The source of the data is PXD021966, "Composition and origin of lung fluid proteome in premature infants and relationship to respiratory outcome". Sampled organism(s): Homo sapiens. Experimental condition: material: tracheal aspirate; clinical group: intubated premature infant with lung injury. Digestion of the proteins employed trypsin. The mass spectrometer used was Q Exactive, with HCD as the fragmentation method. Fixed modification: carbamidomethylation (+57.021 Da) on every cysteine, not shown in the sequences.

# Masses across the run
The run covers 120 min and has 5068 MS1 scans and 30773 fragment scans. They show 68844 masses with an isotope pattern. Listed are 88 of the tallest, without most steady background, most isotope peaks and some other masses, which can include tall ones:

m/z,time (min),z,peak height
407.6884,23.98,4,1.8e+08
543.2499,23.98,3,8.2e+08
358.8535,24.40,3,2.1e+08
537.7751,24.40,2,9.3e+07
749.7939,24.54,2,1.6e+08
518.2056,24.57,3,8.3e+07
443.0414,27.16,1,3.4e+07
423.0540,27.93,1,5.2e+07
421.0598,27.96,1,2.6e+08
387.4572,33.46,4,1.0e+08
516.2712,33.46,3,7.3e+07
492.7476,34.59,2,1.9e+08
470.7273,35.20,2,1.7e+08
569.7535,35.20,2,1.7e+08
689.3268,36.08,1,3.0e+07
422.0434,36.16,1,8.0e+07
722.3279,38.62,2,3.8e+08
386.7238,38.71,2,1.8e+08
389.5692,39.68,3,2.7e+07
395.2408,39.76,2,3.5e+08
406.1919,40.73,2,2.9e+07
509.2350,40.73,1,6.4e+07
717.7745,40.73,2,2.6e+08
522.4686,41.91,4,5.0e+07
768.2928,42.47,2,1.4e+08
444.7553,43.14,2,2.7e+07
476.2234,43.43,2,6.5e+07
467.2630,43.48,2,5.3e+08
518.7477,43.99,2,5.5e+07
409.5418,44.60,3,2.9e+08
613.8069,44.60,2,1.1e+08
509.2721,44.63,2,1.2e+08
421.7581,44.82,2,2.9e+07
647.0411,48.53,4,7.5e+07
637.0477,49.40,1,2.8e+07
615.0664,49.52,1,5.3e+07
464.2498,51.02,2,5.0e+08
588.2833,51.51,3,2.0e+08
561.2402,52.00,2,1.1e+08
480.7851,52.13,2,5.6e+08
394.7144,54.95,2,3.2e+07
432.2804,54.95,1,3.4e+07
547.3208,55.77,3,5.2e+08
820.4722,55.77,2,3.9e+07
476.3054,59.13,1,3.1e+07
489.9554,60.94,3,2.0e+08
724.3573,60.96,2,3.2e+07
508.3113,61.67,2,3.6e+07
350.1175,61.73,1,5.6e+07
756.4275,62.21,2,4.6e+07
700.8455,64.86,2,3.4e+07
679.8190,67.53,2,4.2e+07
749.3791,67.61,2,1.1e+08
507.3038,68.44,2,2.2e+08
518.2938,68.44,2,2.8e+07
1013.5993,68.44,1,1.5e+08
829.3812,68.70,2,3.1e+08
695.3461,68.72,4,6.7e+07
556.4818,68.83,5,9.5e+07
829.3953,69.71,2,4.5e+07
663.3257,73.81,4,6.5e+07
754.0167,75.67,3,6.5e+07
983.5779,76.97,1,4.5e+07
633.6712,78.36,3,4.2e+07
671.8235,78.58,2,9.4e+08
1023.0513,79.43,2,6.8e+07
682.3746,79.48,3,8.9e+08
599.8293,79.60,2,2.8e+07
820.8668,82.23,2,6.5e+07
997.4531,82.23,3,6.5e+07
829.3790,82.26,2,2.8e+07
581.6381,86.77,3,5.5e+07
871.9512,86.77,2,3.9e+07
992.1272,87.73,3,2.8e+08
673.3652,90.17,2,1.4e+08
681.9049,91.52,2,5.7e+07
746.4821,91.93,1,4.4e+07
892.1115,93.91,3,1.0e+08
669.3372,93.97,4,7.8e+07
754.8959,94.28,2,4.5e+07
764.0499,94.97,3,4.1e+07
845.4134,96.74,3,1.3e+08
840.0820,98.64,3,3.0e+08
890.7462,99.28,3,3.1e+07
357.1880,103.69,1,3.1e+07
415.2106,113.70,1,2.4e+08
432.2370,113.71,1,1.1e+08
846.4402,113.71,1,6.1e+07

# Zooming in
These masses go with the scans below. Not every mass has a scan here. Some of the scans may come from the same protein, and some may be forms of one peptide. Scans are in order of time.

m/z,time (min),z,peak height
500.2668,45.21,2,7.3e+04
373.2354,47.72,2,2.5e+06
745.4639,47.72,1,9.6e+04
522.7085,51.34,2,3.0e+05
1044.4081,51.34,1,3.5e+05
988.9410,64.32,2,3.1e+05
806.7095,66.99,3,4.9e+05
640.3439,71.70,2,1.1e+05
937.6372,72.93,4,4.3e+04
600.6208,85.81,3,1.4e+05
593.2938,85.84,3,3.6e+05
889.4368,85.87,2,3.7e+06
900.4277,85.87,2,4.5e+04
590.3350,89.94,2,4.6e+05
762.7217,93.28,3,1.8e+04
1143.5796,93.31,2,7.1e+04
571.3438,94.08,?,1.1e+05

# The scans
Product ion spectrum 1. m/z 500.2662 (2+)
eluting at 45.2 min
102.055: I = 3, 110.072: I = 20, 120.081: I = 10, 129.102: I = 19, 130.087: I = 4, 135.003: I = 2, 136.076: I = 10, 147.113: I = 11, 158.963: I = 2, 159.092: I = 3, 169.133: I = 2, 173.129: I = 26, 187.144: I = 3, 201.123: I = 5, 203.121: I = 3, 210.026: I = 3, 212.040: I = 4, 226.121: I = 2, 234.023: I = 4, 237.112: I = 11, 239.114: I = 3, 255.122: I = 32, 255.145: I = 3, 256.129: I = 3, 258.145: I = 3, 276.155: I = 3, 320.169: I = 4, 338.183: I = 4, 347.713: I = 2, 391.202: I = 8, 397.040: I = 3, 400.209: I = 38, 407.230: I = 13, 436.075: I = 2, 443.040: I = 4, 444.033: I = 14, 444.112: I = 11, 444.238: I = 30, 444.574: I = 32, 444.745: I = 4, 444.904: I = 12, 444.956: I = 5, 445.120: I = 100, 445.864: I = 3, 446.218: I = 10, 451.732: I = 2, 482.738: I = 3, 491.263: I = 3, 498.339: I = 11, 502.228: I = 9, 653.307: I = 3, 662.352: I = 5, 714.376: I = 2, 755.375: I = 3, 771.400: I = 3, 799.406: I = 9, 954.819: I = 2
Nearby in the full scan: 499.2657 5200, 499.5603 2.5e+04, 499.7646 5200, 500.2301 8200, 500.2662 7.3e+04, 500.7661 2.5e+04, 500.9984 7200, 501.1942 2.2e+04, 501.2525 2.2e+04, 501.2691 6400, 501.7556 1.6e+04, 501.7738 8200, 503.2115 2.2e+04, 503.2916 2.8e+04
Top candidate: TVHEILCK
Match confidence: 25%
Not ruled out: other (prob. 75%)
Source protein: Annexin A2 (ANXA2, P07355) (or a close relative), if the peptide is right
Peak assignments:
y1+: 147.11
y5+: 662.35
y6+: 799.41
y6++: 400.21
b2+: 201.12
b3+: 338.18
y1-H2O+: 129.10
y1-NH3+: 130.09
y6-H2O++: 391.20
b3-H2O+: 320.17
a2+: 173.13
precursor-H2O++: 491.26
immonium E: 102.06
immonium H: 110.07

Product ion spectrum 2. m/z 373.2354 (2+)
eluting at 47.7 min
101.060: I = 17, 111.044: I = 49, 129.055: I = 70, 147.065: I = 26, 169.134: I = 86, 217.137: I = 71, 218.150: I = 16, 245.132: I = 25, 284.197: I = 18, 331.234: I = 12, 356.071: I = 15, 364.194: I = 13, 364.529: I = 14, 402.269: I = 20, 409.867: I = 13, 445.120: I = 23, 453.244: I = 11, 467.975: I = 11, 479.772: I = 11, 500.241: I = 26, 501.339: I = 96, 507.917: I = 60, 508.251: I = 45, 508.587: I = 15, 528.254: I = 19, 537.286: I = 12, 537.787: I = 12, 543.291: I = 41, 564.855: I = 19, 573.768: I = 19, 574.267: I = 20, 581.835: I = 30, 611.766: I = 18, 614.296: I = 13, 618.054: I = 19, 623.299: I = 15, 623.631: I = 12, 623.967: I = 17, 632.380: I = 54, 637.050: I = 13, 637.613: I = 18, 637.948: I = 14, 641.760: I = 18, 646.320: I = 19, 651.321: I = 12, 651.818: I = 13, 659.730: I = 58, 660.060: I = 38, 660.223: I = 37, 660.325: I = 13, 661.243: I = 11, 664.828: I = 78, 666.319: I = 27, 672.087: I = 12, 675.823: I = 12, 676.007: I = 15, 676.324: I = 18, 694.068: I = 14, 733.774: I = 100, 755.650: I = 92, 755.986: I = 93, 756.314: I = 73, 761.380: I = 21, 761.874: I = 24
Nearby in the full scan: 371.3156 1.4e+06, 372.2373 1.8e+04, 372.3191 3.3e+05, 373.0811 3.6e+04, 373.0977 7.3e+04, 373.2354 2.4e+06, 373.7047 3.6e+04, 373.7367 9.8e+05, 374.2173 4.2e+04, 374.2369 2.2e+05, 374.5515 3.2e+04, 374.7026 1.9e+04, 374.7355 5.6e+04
Top candidate: LMVALAK
Match confidence: 99%
Source protein: Annexin A2 (ANXA2, P07355) (or a close relative)
Peak assignments:
y2+: 218.15
y3+: 331.23
y4+: 402.27
y5+: 501.34
y6+: 632.38
b2+: 245.13
a2+: 217.14

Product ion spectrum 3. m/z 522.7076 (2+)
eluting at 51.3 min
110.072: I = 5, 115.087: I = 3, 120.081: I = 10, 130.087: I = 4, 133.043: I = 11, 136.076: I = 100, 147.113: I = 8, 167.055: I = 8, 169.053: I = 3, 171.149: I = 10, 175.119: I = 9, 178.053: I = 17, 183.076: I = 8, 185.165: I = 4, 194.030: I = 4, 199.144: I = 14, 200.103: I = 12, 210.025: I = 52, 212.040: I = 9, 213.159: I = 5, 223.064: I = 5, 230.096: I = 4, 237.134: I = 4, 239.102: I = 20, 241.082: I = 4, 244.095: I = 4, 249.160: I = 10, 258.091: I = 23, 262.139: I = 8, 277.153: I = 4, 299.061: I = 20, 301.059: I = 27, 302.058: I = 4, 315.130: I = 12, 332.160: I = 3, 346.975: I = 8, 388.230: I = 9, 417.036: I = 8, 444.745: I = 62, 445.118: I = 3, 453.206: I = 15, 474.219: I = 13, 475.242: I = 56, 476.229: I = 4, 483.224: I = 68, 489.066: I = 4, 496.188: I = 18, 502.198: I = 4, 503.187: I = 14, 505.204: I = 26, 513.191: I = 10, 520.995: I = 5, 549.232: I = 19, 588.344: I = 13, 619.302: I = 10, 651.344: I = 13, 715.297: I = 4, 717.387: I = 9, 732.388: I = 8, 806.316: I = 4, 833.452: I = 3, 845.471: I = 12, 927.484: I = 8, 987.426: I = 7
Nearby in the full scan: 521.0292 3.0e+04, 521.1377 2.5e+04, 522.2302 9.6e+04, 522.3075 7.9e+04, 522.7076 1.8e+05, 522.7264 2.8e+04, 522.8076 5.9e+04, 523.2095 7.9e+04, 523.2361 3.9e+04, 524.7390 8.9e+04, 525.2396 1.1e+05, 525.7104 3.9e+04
Top candidate: AQDFSPCYG
Match confidence: 99%
Source protein: IgGFc-binding protein (FCGBP, Q9Y6R7)
Peak assignments:
y2+: 239.10
y4+: 496.19
b2+: 200.10
b3+: 315.13
b5+: 549.23
b7+: 806.32
b2-NH3+: 183.08
FSP internal: 332.16
immonium F: 120.08
immonium C(cam): 133.04
immonium Y: 136.08

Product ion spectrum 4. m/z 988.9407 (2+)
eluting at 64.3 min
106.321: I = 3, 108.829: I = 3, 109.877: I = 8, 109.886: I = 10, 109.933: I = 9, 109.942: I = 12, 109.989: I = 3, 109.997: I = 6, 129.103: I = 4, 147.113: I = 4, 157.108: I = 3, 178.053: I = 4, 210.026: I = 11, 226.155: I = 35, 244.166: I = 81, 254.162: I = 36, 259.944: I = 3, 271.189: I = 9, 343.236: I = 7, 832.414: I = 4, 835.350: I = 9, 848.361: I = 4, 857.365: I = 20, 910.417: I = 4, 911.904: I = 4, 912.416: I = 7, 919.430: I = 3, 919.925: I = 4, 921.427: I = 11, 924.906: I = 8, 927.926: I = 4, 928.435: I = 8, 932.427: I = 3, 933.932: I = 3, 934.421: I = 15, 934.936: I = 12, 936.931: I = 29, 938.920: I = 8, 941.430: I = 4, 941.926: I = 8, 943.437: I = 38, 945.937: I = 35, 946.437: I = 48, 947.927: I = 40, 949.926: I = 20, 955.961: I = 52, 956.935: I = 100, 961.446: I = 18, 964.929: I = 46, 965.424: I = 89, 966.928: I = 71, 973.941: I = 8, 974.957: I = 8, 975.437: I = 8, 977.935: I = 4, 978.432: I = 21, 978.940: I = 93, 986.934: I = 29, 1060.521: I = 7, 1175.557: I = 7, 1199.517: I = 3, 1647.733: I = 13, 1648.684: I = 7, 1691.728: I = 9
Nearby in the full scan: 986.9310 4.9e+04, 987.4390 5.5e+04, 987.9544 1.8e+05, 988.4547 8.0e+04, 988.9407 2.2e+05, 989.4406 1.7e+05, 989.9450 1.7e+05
Top candidate: REEEEEDAFEDEKPPK
Match confidence: 70%
Not ruled out: other (prob. 30%)
Source protein: DNA repair protein complementing XP-C cells (XPC, Q01831), if the peptide is right
Peak assignments:
y1+: 147.11
y2+: 244.17
y9+: 1060.52
y10+: 1175.56
y14+: 1691.73
y1-H2O+: 129.10
y2-H2O+: 226.16

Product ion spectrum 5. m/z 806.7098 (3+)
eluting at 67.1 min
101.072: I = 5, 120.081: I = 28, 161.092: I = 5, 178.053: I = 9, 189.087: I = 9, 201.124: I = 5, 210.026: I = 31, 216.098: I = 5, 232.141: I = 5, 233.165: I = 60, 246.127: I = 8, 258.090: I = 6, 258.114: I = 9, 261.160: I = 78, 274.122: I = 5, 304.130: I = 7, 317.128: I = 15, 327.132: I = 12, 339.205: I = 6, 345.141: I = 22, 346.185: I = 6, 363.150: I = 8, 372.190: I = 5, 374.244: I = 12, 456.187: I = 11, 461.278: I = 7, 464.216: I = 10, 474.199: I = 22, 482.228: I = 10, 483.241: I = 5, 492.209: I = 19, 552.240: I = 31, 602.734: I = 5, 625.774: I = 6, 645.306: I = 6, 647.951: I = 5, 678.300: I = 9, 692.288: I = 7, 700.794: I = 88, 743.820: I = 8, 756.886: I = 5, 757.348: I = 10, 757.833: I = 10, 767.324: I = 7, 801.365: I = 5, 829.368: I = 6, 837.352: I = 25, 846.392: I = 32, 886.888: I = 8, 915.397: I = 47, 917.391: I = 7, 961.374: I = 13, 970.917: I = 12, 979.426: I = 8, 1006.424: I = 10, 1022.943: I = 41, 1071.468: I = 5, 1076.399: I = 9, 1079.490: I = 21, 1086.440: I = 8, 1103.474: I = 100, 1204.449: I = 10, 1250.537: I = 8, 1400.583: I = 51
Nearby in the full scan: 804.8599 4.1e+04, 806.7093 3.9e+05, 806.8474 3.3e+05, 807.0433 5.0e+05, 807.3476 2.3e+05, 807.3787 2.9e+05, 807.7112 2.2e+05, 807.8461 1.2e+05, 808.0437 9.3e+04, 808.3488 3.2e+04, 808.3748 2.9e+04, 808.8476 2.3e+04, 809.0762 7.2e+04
Top candidate: FLLSQGVCIPVQDCGCTHNGR
Match confidence: 99%
Source protein: IgGFc-binding protein (FCGBP, Q9Y6R7)
Peak assignments:
y2+: 232.14
y3+: 346.19
y4+: 483.24
y8+: 961.37
y9+: 1076.40
y10+: 1204.45
y10++: 602.73
y12+: 1400.58
y12++: 700.79
y14++: 837.35
y15++: 886.89
y16++: 915.40
y17++: 979.43
y18++: 1022.94
y19++: 1079.49
b2+: 261.16
b3+: 374.24
b4+: 461.28
y17-NH3++: 970.92
a2+: 233.17
LS internal: 201.12
SQ internal: 216.10
CI-CO internal: 246.13
CI internal: 274.12
GVC internal: 317.13
SQGV internal: 372.19
immonium Q: 101.07
immonium F: 120.08

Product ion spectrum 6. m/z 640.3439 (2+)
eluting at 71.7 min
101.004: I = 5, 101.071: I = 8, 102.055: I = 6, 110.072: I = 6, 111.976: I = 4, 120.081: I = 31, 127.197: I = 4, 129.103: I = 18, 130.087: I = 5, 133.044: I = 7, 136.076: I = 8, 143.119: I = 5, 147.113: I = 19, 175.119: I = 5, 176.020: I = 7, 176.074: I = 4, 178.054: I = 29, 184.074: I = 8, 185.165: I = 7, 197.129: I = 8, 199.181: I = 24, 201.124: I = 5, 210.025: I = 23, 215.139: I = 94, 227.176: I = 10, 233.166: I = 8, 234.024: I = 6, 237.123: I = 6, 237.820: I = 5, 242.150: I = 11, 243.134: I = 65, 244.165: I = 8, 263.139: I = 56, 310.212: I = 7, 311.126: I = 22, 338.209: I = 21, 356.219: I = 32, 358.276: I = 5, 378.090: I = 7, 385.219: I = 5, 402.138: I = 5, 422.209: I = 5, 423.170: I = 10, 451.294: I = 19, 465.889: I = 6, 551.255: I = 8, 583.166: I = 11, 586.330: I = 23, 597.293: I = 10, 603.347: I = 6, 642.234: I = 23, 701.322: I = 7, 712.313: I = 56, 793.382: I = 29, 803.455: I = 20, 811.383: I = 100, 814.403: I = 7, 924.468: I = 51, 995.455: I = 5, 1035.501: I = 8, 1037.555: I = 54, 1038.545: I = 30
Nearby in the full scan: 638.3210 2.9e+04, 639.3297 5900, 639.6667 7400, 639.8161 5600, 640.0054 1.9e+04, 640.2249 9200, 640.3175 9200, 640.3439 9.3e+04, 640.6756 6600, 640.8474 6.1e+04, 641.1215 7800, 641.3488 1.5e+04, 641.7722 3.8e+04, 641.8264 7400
Top candidate: EILLVDDFSTK
Match confidence: 99%
Source protein: Polypeptide N-acetylgalactosaminyltransferase 5 (GALNT5, Q7Z7M9)
Peak assignments:
y1+: 147.11
y5+: 597.29
y6+: 712.31
y7+: 811.38
y8+: 924.47
y9+: 1037.56
b2+: 243.13
b3+: 356.22
y1-H2O+: 129.10
y1-NH3+: 130.09
y7-H2O+: 793.38
b3-H2O+: 338.21
b4-H2O+: 451.29
a1+: 102.06
a2+: 215.14
IL-CO internal: 199.18
IL internal: 227.18
immonium F: 120.08

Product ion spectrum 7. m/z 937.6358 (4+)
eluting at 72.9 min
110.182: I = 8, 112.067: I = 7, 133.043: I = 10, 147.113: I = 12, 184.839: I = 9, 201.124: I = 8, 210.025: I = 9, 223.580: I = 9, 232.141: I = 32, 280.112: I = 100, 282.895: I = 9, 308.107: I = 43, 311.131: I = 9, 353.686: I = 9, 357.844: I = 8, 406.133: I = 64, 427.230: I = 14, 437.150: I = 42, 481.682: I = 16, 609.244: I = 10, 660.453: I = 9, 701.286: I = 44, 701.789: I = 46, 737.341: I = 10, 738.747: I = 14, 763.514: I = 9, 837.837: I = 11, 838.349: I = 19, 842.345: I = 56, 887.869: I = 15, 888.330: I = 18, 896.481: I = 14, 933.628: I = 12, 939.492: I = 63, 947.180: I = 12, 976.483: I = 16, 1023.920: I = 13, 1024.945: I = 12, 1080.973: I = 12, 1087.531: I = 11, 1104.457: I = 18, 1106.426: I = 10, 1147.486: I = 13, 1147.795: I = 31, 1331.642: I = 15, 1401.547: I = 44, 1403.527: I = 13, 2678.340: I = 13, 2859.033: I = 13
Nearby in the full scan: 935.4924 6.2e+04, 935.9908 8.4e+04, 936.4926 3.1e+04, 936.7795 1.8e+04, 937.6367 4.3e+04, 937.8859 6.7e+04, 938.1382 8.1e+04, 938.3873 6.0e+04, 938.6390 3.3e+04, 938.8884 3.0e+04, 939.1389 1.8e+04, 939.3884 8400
Top candidate: CFEGCECDDRFLLSQGVCIPVQDCGCTHN[Deamidated]GR
Match confidence: 60%
Not ruled out: other (prob. 40%)
Source protein: IgGFc-binding protein (FCGBP, Q9Y6R7), if the peptide is right
Peak assignments:
y2+: 232.14
y8++: 481.68
y12+: 1401.55
y12++: 701.29
y14++: 837.84
y28+++: 1104.46
y29+++: 1147.49
b2+: 308.11
b3+: 437.15
b11++: 738.75
a1+: 133.04
a2+: 280.11
y12++ 13C: 701.79

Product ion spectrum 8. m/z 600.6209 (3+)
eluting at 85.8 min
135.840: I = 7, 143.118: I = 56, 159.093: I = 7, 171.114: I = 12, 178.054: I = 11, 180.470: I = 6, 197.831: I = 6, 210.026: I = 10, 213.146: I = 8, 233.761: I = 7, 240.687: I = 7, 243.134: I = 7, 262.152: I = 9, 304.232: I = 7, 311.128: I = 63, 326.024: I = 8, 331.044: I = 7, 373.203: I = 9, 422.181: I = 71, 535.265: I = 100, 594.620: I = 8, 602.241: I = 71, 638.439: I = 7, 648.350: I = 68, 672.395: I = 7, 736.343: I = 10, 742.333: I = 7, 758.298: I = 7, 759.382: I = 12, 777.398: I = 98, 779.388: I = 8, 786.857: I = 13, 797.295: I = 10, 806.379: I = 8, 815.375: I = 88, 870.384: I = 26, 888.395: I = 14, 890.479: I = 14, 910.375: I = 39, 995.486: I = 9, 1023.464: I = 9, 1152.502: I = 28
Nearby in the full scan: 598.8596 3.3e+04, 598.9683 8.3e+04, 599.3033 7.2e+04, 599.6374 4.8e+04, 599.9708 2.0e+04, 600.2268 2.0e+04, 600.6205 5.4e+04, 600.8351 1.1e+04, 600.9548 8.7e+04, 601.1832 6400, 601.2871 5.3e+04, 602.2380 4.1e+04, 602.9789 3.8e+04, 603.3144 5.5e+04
Top candidate: GLGTDEDSLIEIICSR with a sodium ion in place of a proton (+21.982 Da) (unlocalised)
Match confidence: 90%
Source protein: Annexin A2 (ANXA2, P07355) (or a close relative)
Peak assignments:
y2+: 262.15
y3+: 422.18
y4+: 535.27
y5+: 648.35
y6+: 777.40
y7+: 890.48
y12++: 736.34
y13++: 786.86
y14++: 815.38
b2+: 171.11
b8+: 797.30
b9+: 910.38
b10+: 1023.46
b11+: 1152.50
y6-H2O+: 759.38
y14-H2O++: 806.38
a2+: 143.12
precursor-H2O+++: 594.62
IE internal: 243.13

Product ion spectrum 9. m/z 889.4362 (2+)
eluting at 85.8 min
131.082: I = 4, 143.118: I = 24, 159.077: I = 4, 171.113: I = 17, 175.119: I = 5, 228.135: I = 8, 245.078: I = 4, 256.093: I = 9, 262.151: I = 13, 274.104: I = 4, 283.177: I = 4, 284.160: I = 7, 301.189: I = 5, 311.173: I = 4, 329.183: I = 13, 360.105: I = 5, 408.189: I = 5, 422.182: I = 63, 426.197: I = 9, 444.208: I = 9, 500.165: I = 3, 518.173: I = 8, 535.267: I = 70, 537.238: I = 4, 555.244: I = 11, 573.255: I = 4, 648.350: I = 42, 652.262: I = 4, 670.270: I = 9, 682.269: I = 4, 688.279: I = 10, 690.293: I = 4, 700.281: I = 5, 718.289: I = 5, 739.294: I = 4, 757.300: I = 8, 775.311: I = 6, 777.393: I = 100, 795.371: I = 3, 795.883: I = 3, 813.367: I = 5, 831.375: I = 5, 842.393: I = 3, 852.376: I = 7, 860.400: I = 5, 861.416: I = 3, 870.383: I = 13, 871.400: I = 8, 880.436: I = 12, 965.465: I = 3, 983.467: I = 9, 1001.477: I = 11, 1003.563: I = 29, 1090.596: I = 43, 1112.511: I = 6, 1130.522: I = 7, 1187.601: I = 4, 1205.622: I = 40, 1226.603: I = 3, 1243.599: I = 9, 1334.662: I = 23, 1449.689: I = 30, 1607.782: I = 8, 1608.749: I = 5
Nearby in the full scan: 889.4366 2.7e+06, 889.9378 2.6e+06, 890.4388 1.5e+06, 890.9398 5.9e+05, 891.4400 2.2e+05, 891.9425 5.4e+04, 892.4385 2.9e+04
Compared with scan 8, this peptide measures about 21.98 Da lighter. The peaks in common include that scan's b2+, y2+, y3+, y4+, y5+ and y6+. Shifted by that mass: scan 8's b8+ to 775.31, b10+ to 1001.48, b11+ to 1130.52.
Top candidate: GLGTDEDSLIEIICSR
Match confidence: 99%
Source protein: Annexin A2 (ANXA2, P07355) (or a close relative)
Peak assignments:
y1+: 175.12
y2+: 262.15
y3+: 422.18
y4+: 535.27
y5+: 648.35
y6+: 777.39
y8+: 1003.56
y9+: 1090.60
y10+: 1205.62
y11+: 1334.66
y12+: 1449.69
b2+: 171.11
b3+: 228.14
b4+: 329.18
b5+: 444.21
b6+: 573.26
b7+: 688.28
b8+: 775.31
b10+: 1001.48
b11+: 1130.52
b12+: 1243.60
y10-H2O+: 1187.60
y14-H2O++: 795.37
b4-H2O+: 311.17
b5-H2O+: 426.20
b6-H2O+: 555.24
b7-H2O+: 670.27
b8-H2O+: 757.30
b9-H2O+: 870.38
b10-H2O+: 983.47
b11-H2O+: 1112.51
a2+: 143.12
a4+: 301.19
precursor-H2O++: 880.44
GT-CO internal: 131.08
GT internal: 159.08
DE internal: 245.08
GTD-H2O internal: 256.09
GTD internal: 274.10
DED internal: 360.11

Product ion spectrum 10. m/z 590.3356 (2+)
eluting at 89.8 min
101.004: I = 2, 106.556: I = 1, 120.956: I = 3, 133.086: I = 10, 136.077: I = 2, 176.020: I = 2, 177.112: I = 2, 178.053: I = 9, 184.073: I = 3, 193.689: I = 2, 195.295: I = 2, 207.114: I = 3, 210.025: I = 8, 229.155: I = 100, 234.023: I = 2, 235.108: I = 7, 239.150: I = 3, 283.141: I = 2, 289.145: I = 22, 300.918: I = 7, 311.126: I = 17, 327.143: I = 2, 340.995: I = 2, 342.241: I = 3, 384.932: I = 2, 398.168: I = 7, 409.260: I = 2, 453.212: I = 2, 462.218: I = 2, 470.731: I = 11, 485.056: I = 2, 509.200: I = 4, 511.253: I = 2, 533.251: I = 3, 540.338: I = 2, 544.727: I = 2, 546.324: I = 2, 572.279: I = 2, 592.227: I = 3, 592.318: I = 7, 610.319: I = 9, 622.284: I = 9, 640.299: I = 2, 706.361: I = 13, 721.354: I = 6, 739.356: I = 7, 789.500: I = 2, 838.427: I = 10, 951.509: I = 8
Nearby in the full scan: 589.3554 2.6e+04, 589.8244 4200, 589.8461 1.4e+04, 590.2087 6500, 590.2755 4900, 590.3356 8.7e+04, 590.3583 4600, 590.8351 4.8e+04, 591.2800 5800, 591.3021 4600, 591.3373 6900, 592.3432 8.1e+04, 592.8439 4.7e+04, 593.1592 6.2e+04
Top candidate: FSYLTKHKR
Match confidence: 45%
Not ruled out: other (prob. 55%)
Source protein: Zinc finger protein 682 (ZNF682, O95780), if the peptide is right
Peak assignments:
b2+: 235.11
b3+: 398.17
b4+: 511.25
a2+: 207.11
immonium Y: 136.08

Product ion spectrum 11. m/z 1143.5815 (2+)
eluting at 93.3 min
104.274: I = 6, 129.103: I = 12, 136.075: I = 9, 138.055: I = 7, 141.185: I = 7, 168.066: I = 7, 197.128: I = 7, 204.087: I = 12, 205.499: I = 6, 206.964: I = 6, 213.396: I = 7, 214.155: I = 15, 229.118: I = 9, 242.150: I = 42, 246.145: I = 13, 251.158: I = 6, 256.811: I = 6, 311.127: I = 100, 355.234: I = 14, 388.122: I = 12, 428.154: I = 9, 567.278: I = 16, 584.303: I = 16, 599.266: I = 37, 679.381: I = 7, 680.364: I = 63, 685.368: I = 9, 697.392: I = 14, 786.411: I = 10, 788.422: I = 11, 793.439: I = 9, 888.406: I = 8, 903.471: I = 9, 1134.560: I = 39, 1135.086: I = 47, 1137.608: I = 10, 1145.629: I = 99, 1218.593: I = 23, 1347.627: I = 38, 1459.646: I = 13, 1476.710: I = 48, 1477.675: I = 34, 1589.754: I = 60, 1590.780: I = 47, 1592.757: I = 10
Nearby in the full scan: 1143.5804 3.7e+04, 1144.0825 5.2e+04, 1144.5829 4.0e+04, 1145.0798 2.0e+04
Top candidate: QLIDNILEESDIDRDGTINL
Match confidence: 99%
Source protein: Calcium and integrin-binding protein 1 (CIB1, Q99828)
Peak assignments:
y2+: 246.15
y7+: 788.42
y8+: 903.47
y11+: 1218.59
y12+: 1347.63
y13+: 1476.71
y14+: 1589.75
b2+: 242.15
b3+: 355.23
b5+: 584.30
b6+: 697.39
y2-NH3+: 229.12
y13-NH3+: 1459.65
b5-NH3+: 567.28
b6-H2O+: 679.38
b6-NH3+: 680.36
b7-NH3+: 793.44
a2+: 214.16
precursor-H2O++: 1134.56

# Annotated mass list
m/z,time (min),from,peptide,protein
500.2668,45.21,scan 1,TVHEILCK (only a guess),"ANXA2 (or a close relative), if the peptide is right"
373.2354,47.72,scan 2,LMVALAK,ANXA2 (or a close relative)
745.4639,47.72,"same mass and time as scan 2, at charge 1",LMVALAK,ANXA2 (or a close relative)
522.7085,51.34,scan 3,AQDFSPCYG,FCGBP
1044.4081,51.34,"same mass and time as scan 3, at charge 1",AQDFSPCYG,FCGBP
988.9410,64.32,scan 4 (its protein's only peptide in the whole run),REEEEEDAFEDEKPPK (uncertain),"XPC, if the peptide is right (rests on one peptide)"
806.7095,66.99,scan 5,FLLSQGVCIPVQDCGCTHNGR,FCGBP
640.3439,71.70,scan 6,EILLVDDFSTK,GALNT5
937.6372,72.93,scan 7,CFEGCECDDRFLLSQGVCIPVQDCGCTHN[Deamidated]GR (uncertain),"FCGBP, if the peptide is right"
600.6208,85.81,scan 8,"GLGTDEDSLIEIICSR, carrying a sodium ion in place of a proton (+21.982 Da) at an undetermined site",ANXA2 (or a close relative)
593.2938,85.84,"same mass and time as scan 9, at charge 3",GLGTDEDSLIEIICSR,ANXA2 (or a close relative)
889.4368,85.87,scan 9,GLGTDEDSLIEIICSR,ANXA2 (or a close relative)
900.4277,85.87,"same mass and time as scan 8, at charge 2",GLGTDEDSLIEIICSR + a sodium ion in place of a proton (+21.982 Da) (site open),ANXA2 (or a close relative)
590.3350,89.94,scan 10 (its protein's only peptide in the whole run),FSYLTKHKR (only a guess),"ZNF682, if the peptide is right (rests on one peptide)"
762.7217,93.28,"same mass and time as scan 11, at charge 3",QLIDNILEESDIDRDGTINL,CIB1
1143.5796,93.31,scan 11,QLIDNILEESDIDRDGTINL,CIB1
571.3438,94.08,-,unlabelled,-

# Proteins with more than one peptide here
- Scans 2, 8 and 9: 2 peptides of Annexin A2 (ANXA2, P07355). These scans cover residues 120-135 and 170-176 of its 339 residues. Each could also come from a close relative. Scan 1 may belong here too.
- Scans 3 and 5: 2 peptides of IgGFc-binding protein (FCGBP, Q9Y6R7). These scans cover residues 5161-5181 and 5397-5405 of its 5405 residues. Scan 7 may belong here too.